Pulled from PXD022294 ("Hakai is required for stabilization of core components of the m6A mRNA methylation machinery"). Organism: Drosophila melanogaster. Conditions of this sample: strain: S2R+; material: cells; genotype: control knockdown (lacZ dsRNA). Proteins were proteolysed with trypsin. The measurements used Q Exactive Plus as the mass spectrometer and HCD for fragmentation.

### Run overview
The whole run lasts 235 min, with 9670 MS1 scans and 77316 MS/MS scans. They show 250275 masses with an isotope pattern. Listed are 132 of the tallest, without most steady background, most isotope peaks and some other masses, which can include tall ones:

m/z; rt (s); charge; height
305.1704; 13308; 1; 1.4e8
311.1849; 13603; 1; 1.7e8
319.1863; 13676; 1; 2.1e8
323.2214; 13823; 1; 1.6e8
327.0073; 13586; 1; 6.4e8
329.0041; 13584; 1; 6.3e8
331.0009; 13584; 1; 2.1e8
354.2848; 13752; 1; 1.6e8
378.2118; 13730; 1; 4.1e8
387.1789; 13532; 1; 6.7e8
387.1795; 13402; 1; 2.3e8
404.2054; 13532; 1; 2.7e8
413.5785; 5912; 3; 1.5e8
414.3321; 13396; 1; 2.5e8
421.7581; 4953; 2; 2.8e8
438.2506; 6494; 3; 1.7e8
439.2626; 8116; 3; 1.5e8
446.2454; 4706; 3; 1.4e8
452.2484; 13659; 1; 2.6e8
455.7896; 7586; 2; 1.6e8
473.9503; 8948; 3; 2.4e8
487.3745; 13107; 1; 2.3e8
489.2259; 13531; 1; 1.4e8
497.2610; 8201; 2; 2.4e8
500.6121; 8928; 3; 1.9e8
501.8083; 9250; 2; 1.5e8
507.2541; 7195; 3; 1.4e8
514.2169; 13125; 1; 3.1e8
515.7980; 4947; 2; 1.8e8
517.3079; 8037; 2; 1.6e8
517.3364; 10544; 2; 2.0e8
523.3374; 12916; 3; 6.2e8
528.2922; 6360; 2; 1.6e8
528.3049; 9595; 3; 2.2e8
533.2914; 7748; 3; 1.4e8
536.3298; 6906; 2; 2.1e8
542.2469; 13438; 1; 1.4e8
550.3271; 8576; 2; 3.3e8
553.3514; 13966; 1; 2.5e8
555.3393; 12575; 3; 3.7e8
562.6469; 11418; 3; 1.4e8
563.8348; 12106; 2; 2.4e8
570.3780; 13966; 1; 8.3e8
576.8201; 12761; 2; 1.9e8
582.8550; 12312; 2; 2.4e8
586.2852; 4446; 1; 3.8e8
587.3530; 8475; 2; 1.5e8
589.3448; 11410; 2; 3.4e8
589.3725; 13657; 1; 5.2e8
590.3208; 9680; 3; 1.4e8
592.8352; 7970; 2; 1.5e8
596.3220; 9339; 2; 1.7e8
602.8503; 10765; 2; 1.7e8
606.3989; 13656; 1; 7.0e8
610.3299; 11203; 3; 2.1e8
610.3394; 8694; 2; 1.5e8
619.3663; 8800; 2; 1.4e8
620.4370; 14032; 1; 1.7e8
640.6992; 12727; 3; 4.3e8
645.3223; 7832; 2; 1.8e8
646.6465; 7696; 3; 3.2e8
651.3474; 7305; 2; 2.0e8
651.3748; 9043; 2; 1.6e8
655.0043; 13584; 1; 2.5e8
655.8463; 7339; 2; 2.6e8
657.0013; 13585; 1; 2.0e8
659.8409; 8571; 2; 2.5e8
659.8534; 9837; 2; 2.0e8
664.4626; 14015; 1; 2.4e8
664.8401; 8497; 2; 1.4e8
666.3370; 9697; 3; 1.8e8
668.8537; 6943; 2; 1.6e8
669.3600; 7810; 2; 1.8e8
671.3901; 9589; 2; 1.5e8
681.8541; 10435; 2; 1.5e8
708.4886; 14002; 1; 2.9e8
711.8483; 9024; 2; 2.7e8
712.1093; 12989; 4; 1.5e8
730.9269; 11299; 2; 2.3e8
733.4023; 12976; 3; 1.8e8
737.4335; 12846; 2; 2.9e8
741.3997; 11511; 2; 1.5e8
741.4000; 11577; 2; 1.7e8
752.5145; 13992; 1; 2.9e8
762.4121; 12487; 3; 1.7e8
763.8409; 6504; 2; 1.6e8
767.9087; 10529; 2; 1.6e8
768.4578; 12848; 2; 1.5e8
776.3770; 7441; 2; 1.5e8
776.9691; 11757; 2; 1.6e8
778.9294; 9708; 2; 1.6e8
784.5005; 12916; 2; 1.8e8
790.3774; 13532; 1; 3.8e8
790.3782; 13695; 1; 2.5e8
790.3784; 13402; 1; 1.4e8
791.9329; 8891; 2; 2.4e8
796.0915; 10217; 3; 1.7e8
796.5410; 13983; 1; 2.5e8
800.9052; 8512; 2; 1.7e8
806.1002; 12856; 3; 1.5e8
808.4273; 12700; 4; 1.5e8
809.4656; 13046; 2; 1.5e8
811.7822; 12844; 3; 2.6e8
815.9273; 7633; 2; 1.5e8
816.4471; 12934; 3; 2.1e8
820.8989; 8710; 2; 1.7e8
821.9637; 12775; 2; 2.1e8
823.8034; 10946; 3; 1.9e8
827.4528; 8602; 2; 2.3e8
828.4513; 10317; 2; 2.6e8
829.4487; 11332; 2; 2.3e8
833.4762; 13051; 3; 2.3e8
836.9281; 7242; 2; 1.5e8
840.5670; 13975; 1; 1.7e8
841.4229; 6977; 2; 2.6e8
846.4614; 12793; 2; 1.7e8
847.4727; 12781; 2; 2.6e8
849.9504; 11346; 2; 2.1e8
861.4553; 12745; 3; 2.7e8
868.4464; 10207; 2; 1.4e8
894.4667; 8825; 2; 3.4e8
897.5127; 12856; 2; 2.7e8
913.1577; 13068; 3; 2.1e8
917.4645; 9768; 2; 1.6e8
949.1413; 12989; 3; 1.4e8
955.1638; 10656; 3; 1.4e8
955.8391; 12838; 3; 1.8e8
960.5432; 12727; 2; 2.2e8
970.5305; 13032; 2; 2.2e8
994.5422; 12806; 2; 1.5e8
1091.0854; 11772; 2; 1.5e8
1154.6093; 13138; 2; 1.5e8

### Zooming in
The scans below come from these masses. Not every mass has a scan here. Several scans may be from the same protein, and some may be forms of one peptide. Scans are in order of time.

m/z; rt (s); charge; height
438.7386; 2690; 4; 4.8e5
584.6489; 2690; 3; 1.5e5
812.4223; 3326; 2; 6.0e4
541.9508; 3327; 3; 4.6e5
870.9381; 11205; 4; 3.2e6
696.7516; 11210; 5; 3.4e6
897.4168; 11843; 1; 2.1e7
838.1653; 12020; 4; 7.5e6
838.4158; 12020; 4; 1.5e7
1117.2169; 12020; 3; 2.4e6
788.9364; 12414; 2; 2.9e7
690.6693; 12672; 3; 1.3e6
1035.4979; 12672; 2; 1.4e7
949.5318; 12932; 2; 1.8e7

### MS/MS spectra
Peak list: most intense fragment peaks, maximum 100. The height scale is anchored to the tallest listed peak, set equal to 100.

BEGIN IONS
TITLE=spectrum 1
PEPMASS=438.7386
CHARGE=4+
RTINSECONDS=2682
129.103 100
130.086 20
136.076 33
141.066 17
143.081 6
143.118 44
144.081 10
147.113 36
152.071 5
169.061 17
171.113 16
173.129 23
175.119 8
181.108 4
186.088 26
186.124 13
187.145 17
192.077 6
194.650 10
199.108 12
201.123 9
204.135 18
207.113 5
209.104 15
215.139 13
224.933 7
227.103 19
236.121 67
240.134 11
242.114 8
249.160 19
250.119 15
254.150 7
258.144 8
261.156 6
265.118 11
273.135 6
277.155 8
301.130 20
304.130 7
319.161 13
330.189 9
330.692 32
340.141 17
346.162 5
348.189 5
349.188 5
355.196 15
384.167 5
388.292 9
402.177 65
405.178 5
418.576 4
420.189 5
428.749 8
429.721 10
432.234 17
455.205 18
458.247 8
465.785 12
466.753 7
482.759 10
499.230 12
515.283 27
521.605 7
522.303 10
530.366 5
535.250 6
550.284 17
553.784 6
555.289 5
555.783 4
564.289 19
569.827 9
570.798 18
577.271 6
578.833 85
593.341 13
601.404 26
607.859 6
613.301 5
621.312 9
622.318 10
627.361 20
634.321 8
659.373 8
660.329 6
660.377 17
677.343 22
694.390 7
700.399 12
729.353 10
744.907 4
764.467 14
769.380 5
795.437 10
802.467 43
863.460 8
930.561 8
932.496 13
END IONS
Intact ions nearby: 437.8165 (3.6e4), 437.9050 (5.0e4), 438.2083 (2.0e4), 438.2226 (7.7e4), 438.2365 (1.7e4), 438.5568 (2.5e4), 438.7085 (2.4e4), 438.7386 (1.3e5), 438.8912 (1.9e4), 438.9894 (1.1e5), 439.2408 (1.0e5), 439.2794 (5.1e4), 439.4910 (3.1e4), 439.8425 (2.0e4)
Fragment ions: y1+ 147.11, y3+ 388.29, y3++ 194.65, y7+ 802.47, y8+ 930.56, y8++ 465.79, y10++ 578.83, y11++ 627.36, y11+++ 418.58, b2+ 301.13, b3+ 402.18, b4+ 499.23, b4++ 250.12, y1-H2O+ 129.10, y1-NH3+ 130.09, y10-H2O++ 569.83, b3-H2O+ 384.17, a2+ 273.14, int(PEK) 355.20, Imm-Y 136.08
Candidates:
* HYTPPPEKPTTDLKK (99%)
Another precursor seems to contribute: AVAHHTTASFIR (3+), giving b2+ 171.11, y1+ 175.12, y4+ 522.30, y5+ 593.34, y6+ 694.39, y7+ 795.44, y8+ 932.50

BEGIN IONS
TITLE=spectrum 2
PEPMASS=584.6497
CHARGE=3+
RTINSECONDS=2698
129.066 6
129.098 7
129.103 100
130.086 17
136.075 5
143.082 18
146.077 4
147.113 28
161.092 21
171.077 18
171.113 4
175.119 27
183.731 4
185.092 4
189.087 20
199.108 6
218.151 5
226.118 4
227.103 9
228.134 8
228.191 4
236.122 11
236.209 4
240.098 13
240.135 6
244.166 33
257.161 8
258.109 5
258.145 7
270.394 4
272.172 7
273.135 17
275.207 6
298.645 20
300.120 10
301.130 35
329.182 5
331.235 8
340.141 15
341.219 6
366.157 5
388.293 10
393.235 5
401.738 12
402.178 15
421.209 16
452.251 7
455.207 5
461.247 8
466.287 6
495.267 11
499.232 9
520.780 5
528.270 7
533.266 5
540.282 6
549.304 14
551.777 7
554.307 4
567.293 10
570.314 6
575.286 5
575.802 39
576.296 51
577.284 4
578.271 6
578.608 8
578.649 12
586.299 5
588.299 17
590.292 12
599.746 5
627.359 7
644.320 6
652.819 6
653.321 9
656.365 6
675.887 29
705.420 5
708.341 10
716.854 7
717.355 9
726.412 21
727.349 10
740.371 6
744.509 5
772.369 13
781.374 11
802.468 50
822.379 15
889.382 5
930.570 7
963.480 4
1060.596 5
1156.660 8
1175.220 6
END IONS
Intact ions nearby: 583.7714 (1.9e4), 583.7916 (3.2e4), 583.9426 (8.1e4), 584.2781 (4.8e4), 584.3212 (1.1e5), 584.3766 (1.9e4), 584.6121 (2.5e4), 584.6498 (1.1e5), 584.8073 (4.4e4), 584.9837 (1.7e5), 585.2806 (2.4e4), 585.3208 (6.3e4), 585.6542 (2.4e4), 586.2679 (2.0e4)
Same neutral mass as scan 1, in a different charge state and at about the same time. Recurring here: that scan's b2+, b3+, b4+, y1+, y3+, y7+, y8+ and y11++.
Fragment ions: y1+ 147.11, y2+ 275.21, y3+ 388.29, y6+ 705.42, y7+ 802.47, y7++ 401.74, y8+ 930.57, y10+ 1156.66, y11++ 627.36, y12++ 675.89, y13++ 726.41, b2+ 301.13, b3+ 402.18, b4+ 499.23, b5++ 298.65, b7+ 822.38, y1-H2O+ 129.10, y1-NH3+ 130.09, y10-NH3++ 570.31, b5-H2O+ 578.27, a2+ 273.14, p-H2O+++ 578.65, int(PPPE) 421.21, int(PPEK) 452.25, int(PTTDL) 528.27, int(PPPEK) 549.30, int(PTTDLK) 656.37, Imm-Y 136.08
Candidates:
* HYTPPPEKPTTDLKK (99%)

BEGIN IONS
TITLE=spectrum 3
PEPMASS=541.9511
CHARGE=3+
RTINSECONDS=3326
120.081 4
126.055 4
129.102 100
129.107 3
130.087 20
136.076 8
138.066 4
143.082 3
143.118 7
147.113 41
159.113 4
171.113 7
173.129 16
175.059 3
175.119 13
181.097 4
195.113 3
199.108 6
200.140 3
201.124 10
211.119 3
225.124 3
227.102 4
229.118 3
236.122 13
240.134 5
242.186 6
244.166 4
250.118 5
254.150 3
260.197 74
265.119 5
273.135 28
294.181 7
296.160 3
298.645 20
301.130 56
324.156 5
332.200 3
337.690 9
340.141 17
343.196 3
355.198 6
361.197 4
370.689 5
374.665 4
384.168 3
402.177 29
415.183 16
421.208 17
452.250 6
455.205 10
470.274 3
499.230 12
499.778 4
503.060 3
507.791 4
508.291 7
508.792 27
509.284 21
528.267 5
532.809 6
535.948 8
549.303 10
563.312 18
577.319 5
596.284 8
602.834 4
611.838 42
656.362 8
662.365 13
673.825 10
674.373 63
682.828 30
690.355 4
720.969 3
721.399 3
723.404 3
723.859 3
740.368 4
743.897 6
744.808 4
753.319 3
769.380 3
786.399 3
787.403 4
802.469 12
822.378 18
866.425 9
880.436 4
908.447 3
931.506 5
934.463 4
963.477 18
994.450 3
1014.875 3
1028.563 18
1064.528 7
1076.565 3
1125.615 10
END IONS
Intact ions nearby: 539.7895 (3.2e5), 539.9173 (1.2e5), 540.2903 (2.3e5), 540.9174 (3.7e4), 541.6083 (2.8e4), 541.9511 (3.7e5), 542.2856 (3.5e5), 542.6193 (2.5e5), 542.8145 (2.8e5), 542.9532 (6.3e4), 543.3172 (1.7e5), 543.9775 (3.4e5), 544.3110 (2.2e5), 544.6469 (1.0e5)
Relative to scan 1, the neutral mass is about 128.09 Da lighter. The peaks in common include that scan's b2+, b3+, b4+, b4++ and y1+. Shifted by that mass, divided by the ion's charge: scan 1's y3+ to 260.20 (y2+ here), y7+ to 674.37 (y6+ here), y8+ to 802.47 (y7+ here), y11++ to 563.31 (y10++ here).
Fragment ions: y1+ 147.11, y2+ 260.20, y5+ 577.32, y6+ 674.37, y6++ 337.69, y7+ 802.47, y8+ 931.51, y9+ 1028.56, y10+ 1125.62, y10++ 563.31, y11++ 611.84, y12++ 662.37, y13++ 743.90, b2+ 301.13, b3+ 402.18, b4+ 499.23, b4++ 250.12, b5+ 596.28, b5++ 298.65, b7+ 822.38, b12++ 682.83, y1-H2O+ 129.10, y1-NH3+ 130.09, y2-H2O+ 242.19, y6-H2O+ 656.36, y11-H2O++ 602.83, b3-H2O+ 384.17, b12-H2O++ 673.83, a2+ 273.14, p-H2O+++ 535.95, int(TP-CO) 171.11, int(TP-H2O) 181.10, int(PP) 195.11, int(TP) 199.11, int(DL-CO) 201.12, int(PE) 227.10, int(DL) 229.12, int(YT) 265.12, int(TPP) 296.16, int(PPE) 324.16, int(PEK) 355.20, int(PTTD) 415.18, int(PPPE) 421.21, int(PPEK) 452.25, int(PTTDL) 528.27, int(PPPEK) 549.30, Imm-Y 136.08
Candidates:
* HYTPPPEKPTTDLK (99%)

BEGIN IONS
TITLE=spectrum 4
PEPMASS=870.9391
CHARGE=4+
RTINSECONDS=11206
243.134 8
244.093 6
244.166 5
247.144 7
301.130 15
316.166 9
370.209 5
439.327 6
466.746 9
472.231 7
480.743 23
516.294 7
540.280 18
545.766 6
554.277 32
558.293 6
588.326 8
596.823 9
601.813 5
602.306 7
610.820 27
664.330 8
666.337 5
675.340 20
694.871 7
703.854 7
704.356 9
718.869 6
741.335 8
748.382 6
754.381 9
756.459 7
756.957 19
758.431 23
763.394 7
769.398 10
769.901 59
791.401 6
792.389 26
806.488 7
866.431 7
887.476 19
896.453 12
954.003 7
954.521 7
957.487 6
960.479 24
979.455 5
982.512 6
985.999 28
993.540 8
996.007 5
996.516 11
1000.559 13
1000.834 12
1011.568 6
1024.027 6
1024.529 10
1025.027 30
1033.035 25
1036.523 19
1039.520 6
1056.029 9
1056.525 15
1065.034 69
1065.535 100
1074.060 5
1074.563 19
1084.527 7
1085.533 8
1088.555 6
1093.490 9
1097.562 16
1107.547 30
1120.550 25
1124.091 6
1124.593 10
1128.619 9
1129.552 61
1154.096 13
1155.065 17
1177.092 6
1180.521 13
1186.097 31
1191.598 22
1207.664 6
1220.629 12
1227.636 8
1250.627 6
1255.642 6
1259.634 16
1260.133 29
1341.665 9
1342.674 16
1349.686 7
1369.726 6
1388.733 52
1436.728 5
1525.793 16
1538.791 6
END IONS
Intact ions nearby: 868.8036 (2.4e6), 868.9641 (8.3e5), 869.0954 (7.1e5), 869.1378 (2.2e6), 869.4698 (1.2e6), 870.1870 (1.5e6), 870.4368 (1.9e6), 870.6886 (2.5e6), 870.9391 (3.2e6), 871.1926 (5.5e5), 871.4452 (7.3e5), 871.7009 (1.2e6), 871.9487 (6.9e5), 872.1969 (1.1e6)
Fragment ions: y4+ 588.33, y6+ 758.43, y7+ 887.48, y8+ 1000.56, y9+ 1128.62, y11+ 1388.73, y11++ 694.87, y12+ 1525.79, y12++ 763.39, y15++ 957.49, y16++ 986.00, y17++ 1036.52, y18++ 1065.03, y19++ 1129.55, y20++ 1186.10, y21++ 1259.63, b5+ 664.33, b6+ 792.39, b8+ 960.48, b8++ 480.74, b9+ 1107.55, b9++ 554.28, b10+ 1220.63, b10++ 610.82, b11+ 1349.69, b11++ 675.34, b12++ 703.85, b13++ 754.38, y16-CH4SO++ 954.00, y18-CH4SO++ 1033.04, y18-H2O++ 1056.03, y18-NH3++ 1056.53, y19-CH4SO++ 1097.56, y19-H2O++ 1120.55, y20-CH4SO++ 1154.10, y20-H2O++ 1177.09, y21-CH4SO++ 1227.64, y21-H2O++ 1250.63, b8-NH3++ 472.23, b9-NH3++ 545.77, b10-H2O++ 601.81, b10-NH3++ 602.31, b11-H2O++ 666.34, int(LE) 243.13, int(DQ) 244.09, int(NW) 301.13, int(PAF) 316.17, int(PAFLE) 558.29, b12++ isotope 704.36, y18++ isotope 1065.54, y21++ isotope 1260.13
Candidates:
* KKYEDQPAFLEGTGM[Oxidation]QLHPYQIEGINWLR selected as M+3 (99%)

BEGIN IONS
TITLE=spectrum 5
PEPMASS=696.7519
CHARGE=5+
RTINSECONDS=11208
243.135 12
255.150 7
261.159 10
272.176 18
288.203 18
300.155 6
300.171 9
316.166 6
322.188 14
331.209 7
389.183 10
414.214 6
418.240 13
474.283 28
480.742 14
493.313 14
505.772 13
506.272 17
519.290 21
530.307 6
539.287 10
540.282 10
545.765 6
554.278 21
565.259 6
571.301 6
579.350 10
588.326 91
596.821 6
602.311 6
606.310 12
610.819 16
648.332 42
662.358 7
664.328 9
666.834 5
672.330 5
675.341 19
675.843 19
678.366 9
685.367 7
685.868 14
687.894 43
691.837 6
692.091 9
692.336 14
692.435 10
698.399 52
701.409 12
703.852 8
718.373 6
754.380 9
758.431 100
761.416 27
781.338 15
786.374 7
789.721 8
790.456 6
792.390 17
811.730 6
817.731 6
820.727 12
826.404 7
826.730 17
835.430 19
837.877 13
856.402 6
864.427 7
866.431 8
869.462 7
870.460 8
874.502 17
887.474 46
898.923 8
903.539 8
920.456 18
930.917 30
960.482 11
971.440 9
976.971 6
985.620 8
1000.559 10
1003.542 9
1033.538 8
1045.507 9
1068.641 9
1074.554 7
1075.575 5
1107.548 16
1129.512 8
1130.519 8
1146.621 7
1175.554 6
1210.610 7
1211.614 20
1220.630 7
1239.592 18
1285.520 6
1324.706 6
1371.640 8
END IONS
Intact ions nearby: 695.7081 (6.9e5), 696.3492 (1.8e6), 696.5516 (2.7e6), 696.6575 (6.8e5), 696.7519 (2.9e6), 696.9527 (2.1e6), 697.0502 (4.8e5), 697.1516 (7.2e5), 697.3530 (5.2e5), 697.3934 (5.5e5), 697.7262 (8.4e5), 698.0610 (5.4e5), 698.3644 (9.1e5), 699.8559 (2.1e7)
Fragment ions: y2+ 288.20, y3+ 474.28, y4+ 588.33, y5+ 701.41, y6+ 758.43, y7+ 887.47, y8+ 1000.56, b5+ 664.33, b6+ 792.39, b8+ 960.48, b8++ 480.74, b9+ 1107.55, b9++ 554.28, b10+ 1220.63, b10++ 610.82, b11++ 675.34, b12++ 703.85, b13++ 754.38, b15++ 856.40, b17++ 976.97, b18++ 1045.51, b20++ 1175.55, b21++ 1239.59, b21+++ 826.73, b22+++ 864.43, y4-NH3+ 571.30, y7-H2O+ 869.46, y11-H2O++ 685.87, b9-NH3++ 545.77, b10-NH3++ 602.31, b11-NH3++ 666.83, int(LE) 243.14, int(FL) 261.16, int(WL-CO) 272.18, int(LEG) 300.16, int(WL) 300.17, int(PAF) 316.17, int(M[Oxidation]QL) 389.18, int(INW) 414.21, b11++ isotope 675.84, y7-H2O+ isotope 870.46
Candidates:
* KKYEDQPAFLEGTGM[Oxidation]QLHPYQIEGINWLR selected as M+2 (99%)

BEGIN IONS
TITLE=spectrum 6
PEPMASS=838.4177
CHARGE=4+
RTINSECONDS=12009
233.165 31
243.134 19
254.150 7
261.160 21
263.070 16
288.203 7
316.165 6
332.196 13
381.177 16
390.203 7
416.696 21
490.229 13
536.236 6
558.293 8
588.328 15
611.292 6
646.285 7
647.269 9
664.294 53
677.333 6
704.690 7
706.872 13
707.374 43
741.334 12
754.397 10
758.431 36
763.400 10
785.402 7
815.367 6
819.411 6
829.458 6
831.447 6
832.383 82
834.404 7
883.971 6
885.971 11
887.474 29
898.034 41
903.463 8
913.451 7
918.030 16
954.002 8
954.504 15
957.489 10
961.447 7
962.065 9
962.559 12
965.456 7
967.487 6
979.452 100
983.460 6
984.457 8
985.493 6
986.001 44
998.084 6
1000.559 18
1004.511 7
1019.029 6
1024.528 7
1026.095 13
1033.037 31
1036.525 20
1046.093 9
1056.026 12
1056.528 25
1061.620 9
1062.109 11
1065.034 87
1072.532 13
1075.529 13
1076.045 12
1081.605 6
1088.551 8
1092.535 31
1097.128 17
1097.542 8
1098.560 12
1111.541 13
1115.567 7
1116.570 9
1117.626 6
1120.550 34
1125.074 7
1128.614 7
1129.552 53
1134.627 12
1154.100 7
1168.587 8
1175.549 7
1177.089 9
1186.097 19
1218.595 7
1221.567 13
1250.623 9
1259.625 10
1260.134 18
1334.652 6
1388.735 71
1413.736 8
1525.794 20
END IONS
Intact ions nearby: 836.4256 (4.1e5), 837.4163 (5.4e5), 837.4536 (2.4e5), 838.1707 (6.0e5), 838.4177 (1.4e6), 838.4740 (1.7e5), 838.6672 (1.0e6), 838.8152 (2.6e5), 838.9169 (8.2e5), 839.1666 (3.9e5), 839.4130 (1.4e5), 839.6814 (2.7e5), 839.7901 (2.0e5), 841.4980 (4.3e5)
Fragment ions: y2+ 288.20, y4+ 588.33, y6+ 758.43, y7+ 887.47, y8+ 1000.56, y9+ 1128.61, y11+ 1388.74, y12+ 1525.79, y12++ 763.40, y14++ 883.97, y15++ 957.49, y16++ 986.00, y17++ 1036.53, y18++ 1065.03, y19++ 1129.55, y20++ 1186.10, y21++ 1259.63, b4+ 536.24, b5+ 664.29, b6++ 381.18, b7+ 832.38, b7++ 416.70, b8+ 979.45, b8++ 490.23, b9+ 1092.54, b10++ 611.29, b20++ 1175.55, y12-H2O++ 754.40, y16-CH4SO++ 954.00, y18-CH4SO++ 1033.04, y18-H2O++ 1056.03, y18-NH3++ 1056.53, y19-H2O++ 1120.55, y20-CH4SO++ 1154.10, y20-H2O++ 1177.09, y21-H2O++ 1250.62, b5-H2O+ 646.29, b5-NH3+ 647.27, b8-H2O+ 961.45, int(FL-CO) 233.17, int(LE) 243.13, int(FL) 261.16, int(PAF) 316.17, int(AFL) 332.20, int(FLE) 390.20, int(PAFLE) 558.29, y16-CH4SO++ isotope 954.50, y21++ isotope 1260.13
Candidates:
* KYEDQPAFLEGTGM[Oxidation]QLHPYQIEGINWLR selected as M+1 (99%)

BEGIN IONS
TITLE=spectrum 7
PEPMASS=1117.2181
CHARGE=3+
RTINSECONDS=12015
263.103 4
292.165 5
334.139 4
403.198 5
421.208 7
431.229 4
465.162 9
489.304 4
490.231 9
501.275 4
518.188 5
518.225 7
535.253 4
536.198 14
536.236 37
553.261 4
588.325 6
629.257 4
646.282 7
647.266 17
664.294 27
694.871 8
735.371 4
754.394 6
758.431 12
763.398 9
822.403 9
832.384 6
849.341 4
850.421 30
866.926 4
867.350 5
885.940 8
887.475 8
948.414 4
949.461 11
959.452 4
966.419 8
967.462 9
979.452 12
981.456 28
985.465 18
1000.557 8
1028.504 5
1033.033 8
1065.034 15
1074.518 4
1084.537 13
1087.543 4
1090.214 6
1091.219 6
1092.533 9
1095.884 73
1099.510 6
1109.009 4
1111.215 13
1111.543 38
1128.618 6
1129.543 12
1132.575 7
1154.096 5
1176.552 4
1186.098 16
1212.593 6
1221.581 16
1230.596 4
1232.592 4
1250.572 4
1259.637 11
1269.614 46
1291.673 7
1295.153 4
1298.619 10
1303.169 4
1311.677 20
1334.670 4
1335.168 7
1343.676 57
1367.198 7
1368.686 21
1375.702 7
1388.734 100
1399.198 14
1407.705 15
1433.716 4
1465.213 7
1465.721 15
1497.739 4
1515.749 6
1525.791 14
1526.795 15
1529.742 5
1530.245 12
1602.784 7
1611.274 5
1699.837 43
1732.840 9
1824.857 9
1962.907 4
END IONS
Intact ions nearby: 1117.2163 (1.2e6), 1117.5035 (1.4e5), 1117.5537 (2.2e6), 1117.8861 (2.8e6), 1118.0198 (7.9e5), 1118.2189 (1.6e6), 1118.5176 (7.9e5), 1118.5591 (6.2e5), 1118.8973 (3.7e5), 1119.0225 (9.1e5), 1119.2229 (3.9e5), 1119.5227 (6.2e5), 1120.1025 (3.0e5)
Fragment ions: y4+ 588.33, y6+ 758.43, y7+ 887.48, y8+ 1000.56, y9+ 1128.62, y10+ 1291.67, y11+ 1388.73, y11++ 694.87, y12+ 1525.79, y12++ 763.40, y18++ 1065.03, y20++ 1186.10, y21++ 1259.64, y22++ 1295.15, y23++ 1343.68, y24++ 1407.71, y25++ 1465.21, y26++ 1529.74, y27++ 1611.27, b2+ 292.17, b3+ 421.21, b4+ 536.24, b5+ 664.29, b7+ 832.38, b8+ 979.45, b8++ 490.23, b9+ 1092.53, b10+ 1221.58, b16+ 1824.86, b17++ 981.46, y12-H2O++ 754.39, y18-CH4SO++ 1033.03, y20-CH4SO++ 1154.10, y23-CH4SO++ 1311.68, y23-H2O++ 1334.67, y23-NH3++ 1335.17, y24-CH4SO++ 1375.70, y24-NH3++ 1399.20, y26-CH4SO++ 1497.74, b3-H2O+ 403.20, b4-H2O+ 518.23, b5-H2O+ 646.28, b5-NH3+ 647.27, b9-H2O+ 1074.52, p-CH4SO+++ 1095.88, p-H2O+++ 1111.22, p-NH3+++ 1111.54, int(YEDQ) 536.20, y25++ isotope 1465.72, y12+ isotope 1526.80, y26++ isotope 1530.25
Candidates:
* KYEDQPAFLEGTGM[Oxidation]QLHPYQIEGINWLR (99%)

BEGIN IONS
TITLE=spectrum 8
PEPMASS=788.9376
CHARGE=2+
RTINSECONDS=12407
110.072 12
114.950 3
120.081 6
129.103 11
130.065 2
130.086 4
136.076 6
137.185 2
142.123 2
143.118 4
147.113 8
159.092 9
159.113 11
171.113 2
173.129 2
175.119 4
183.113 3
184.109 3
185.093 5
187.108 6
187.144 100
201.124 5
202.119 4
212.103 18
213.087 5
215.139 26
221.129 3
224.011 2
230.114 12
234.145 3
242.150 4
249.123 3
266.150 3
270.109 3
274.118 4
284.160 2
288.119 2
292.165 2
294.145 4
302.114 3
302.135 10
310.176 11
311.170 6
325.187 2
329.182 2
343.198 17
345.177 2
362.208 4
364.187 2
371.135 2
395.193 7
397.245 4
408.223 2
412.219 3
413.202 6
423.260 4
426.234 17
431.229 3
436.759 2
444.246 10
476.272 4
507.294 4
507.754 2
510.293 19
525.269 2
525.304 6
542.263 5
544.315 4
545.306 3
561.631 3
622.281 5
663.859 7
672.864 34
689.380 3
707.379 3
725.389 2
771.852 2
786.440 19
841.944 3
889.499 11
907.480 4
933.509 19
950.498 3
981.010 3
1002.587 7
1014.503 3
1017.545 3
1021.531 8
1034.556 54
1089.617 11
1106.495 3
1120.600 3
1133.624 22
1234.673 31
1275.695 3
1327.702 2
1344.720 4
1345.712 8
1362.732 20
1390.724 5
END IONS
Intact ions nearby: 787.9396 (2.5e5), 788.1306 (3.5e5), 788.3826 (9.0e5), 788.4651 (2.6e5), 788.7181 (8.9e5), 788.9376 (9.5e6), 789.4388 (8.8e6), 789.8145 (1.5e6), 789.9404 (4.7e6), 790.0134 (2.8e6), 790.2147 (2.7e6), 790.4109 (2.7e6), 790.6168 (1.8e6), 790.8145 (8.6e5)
Fragment ions: y1+ 147.11, y2+ 310.18, y3+ 423.26, y4+ 510.29, y6+ 786.44, y7+ 933.51, y8+ 1034.56, y9+ 1133.62, y10+ 1234.67, y11+ 1362.73, b2+ 215.14, b3+ 343.20, b4+ 444.25, y1-H2O+ 129.10, y1-NH3+ 130.09, y2-H2O+ 292.17, y11-H2O+ 1344.72, y11-NH3+ 1345.71, y11-H2O++ 672.86, b3-H2O+ 325.19, b4-H2O+ 426.23, b5-H2O+ 525.30, a2+ 187.14, int(TV-CO) 173.13, int(TV-H2O) 183.11, int(TV) 201.12, int(QT-CO) 202.12, int(QT-H2O) 212.10, int(TF-CO) 221.13, int(QT) 230.11, int(IQ) 242.15, int(TF) 249.12, int(QTV-H2O) 311.17, int(QTV) 329.18, int(TFL) 362.21, int(LYS) 364.19, int(TFLY) 525.27, Imm-F 120.08, Imm-Y 136.08
Candidates:
* TIQTVTFLYSLYK (99%)

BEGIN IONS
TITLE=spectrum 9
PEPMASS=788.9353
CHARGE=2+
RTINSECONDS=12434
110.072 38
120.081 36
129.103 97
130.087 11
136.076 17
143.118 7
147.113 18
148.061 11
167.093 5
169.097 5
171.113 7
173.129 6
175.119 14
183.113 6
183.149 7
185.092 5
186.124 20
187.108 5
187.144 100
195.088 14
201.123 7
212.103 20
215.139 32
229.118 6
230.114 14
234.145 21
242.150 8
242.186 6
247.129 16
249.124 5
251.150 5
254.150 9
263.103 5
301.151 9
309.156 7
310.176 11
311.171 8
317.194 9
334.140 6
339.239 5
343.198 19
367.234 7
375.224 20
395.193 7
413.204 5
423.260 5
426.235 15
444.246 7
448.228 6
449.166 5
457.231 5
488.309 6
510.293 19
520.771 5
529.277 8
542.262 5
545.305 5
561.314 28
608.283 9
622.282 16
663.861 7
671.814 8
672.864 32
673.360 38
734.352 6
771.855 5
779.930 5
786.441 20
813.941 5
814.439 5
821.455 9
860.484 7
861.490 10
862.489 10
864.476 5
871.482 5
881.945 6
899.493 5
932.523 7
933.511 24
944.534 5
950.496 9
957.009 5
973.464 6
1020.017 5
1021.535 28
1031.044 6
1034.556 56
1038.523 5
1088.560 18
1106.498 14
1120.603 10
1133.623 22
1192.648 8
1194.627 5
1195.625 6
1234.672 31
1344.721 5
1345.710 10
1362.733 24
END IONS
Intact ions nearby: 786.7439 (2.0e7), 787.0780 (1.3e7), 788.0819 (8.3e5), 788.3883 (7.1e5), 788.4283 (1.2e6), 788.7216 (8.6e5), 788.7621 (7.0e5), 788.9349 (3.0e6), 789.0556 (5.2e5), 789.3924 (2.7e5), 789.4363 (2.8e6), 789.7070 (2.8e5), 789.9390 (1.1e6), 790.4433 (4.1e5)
The same precursor as scan 8 and at about the same time. Shared peaks include that scan's y3+, y4+, y6+, y7+, y8+, y9+, y10+ and y11+.
Fragment ions: y1+ 147.11, y2+ 310.18, y3+ 423.26, y4+ 510.29, y5+ 673.36, y6+ 786.44, y7+ 933.51, y8+ 1034.56, y9+ 1133.62, y10+ 1234.67, y11+ 1362.73, b2+ 215.14, b3+ 343.20, b4+ 444.25, y1-H2O+ 129.10, y1-NH3+ 130.09, y11-H2O+ 1344.72, y11-NH3+ 1345.71, y11-H2O++ 672.86, b4-H2O+ 426.24, a2+ 187.14, p-H2O++ 779.93, int(TV-CO) 173.13, int(TV-H2O) 183.11, int(TV) 201.12, int(QT-H2O) 212.10, int(QT) 230.11, int(IQ) 242.15, int(TF) 249.12, Imm-F 120.08, Imm-Y 136.08
Candidates:
* TIQTVTFLYSLYK (99%)

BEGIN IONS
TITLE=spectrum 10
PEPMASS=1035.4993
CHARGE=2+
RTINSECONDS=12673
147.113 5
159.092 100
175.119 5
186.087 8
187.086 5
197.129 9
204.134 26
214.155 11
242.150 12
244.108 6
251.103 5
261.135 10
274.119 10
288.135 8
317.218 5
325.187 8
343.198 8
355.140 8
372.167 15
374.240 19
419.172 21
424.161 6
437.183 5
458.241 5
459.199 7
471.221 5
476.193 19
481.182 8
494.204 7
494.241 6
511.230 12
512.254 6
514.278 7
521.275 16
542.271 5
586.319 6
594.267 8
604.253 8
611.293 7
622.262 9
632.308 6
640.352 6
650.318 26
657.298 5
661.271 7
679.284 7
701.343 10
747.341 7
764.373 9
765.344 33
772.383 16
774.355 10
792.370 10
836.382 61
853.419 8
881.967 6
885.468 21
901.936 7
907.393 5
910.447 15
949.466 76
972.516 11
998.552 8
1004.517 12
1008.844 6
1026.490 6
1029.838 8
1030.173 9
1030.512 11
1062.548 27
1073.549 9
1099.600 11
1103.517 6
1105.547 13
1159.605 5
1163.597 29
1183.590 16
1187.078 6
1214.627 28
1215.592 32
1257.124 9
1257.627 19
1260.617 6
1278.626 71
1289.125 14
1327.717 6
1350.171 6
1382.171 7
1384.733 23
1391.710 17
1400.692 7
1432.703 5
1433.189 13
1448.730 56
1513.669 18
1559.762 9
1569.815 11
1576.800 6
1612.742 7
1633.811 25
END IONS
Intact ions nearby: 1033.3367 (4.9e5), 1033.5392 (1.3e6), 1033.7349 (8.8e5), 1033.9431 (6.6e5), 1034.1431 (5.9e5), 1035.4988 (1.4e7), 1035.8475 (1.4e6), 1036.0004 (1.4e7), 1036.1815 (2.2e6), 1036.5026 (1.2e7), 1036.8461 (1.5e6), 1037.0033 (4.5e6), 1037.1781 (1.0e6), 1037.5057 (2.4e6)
Fragment ions: y1+ 147.11, y2+ 204.13, y3+ 317.22, y4+ 374.24, y5+ 521.28, y6+ 650.32, y7+ 765.34, y8+ 836.38, y9+ 949.47, y10+ 1062.55, y11+ 1163.60, y12+ 1278.63, y13+ 1391.71, y14+ 1448.73, y15+ 1576.80, y16+ 1633.81, y17++ 910.45, b2+ 251.10, b3+ 437.18, b4+ 494.20, b5+ 622.26, b6+ 679.28, b7+ 792.37, b8+ 907.39, y6-CH4SO+ 586.32, y6-H2O+ 632.31, y7-CH4SO+ 701.34, y7-H2O+ 747.34, y8-CH4SO+ 772.38, y9-CH4SO+ 885.47, y10-CH4SO+ 998.55, y11-CH4SO+ 1099.60, y12-CH4SO+ 1214.63, y12-H2O+ 1260.62, y13-CH4SO+ 1327.72, y14-CH4SO+ 1384.73, y15-NH3+ 1559.76, y16-CH4SO+ 1569.82, y17-NH3++ 901.94, b3-H2O+ 419.17, b4-H2O+ 476.19, b5-H2O+ 604.25, b6-H2O+ 661.27, b7-H2O+ 774.36, b10-H2O+ 1103.52, a5+ 594.27, a7+ 764.37, p-H2O++ 1026.49, int(GQ) 186.09, int(WG) 244.11, int(SW) 274.12, int(WGQ) 372.17, int(SWGQ) 459.20, Imm-W 159.09
Candidates:
* YSWGQGIDTILADEM[Oxidation]GLGK (99%)

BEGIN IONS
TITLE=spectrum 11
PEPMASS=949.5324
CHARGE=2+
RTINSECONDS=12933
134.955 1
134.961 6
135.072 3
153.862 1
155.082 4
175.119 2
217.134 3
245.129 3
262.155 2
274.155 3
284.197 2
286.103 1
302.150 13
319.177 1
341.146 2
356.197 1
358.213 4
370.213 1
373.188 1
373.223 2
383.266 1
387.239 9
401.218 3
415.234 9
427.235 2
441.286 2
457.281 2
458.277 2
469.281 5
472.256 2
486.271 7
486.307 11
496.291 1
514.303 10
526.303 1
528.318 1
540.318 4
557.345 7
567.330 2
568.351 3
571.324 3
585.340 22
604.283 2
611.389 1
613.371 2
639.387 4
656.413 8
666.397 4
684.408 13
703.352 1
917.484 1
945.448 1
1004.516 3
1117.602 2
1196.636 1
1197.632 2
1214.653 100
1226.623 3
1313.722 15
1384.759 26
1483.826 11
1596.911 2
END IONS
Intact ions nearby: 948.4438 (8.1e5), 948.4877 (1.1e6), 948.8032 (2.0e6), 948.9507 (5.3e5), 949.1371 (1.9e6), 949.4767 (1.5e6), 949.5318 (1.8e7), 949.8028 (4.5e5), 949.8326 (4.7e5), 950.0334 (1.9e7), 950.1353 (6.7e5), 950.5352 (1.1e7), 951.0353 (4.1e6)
Fragment ions: y1+ 175.12, y4+ 604.28, y5+ 703.35, y7+ 917.48, y8+ 1004.52, y9+ 1117.60, y10+ 1214.65, y11+ 1313.72, y12+ 1384.76, y13+ 1483.83, y14+ 1596.91, b2+ 155.08, b3+ 302.15, b4+ 415.23, b5+ 514.30, b6+ 585.34, b7+ 684.41, y10-H2O+ 1196.64, y10-NH3+ 1197.63, b5-H2O+ 496.29, b6-H2O+ 567.33, b7-H2O+ 666.40, a3+ 274.16, a4+ 387.24, a5+ 486.31, a6+ 557.35, a7+ 656.41, int(PF-CO) 217.13, int(PF) 245.13, int(LVA) 284.20, int(PFL) 358.21, int(LVAV) 383.27, int(PFLV) 457.28, int(PFLVA) 528.32
Candidates:
* GPFLVAVPLSTLVNWER (99%)

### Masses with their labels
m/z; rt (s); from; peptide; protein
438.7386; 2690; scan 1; HYTPPPEKPTTDLKK; Mi-2
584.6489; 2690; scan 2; HYTPPPEKPTTDLKK; Mi-2
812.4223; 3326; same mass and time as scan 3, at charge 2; HYTPPPEKPTTDLK; Mi-2
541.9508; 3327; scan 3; HYTPPPEKPTTDLK; Mi-2
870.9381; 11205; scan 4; KKYEDQPAFLEGTGM[Oxidation]QLHPYQIEGINWLR selected as M+3; Mi-2
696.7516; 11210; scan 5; KKYEDQPAFLEGTGM[Oxidation]QLHPYQIEGINWLR selected as M+2; Mi-2
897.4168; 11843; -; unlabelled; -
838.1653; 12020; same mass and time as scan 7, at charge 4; KYEDQPAFLEGTGM[Oxidation]QLHPYQIEGINWLR; Mi-2
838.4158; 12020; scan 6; KYEDQPAFLEGTGM[Oxidation]QLHPYQIEGINWLR selected as M+1; Mi-2
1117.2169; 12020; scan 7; KYEDQPAFLEGTGM[Oxidation]QLHPYQIEGINWLR; Mi-2
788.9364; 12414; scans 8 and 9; TIQTVTFLYSLYK; Mi-2
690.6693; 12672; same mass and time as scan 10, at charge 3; YSWGQGIDTILADEM[Oxidation]GLGK; Mi-2
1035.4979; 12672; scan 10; YSWGQGIDTILADEM[Oxidation]GLGK; Mi-2
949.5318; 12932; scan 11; GPFLVAVPLSTLVNWER; Mi-2

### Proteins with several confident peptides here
- Scans 1, 2, 3, 4, 5, 6, 7, 8, 9, 10 and 11: 7 peptides of Chromodomain-helicase-DNA-binding protein Mi-2 homolog (Mi-2, O97159). These scans cover residues 700-774 and 780-796 of its 1982 residues.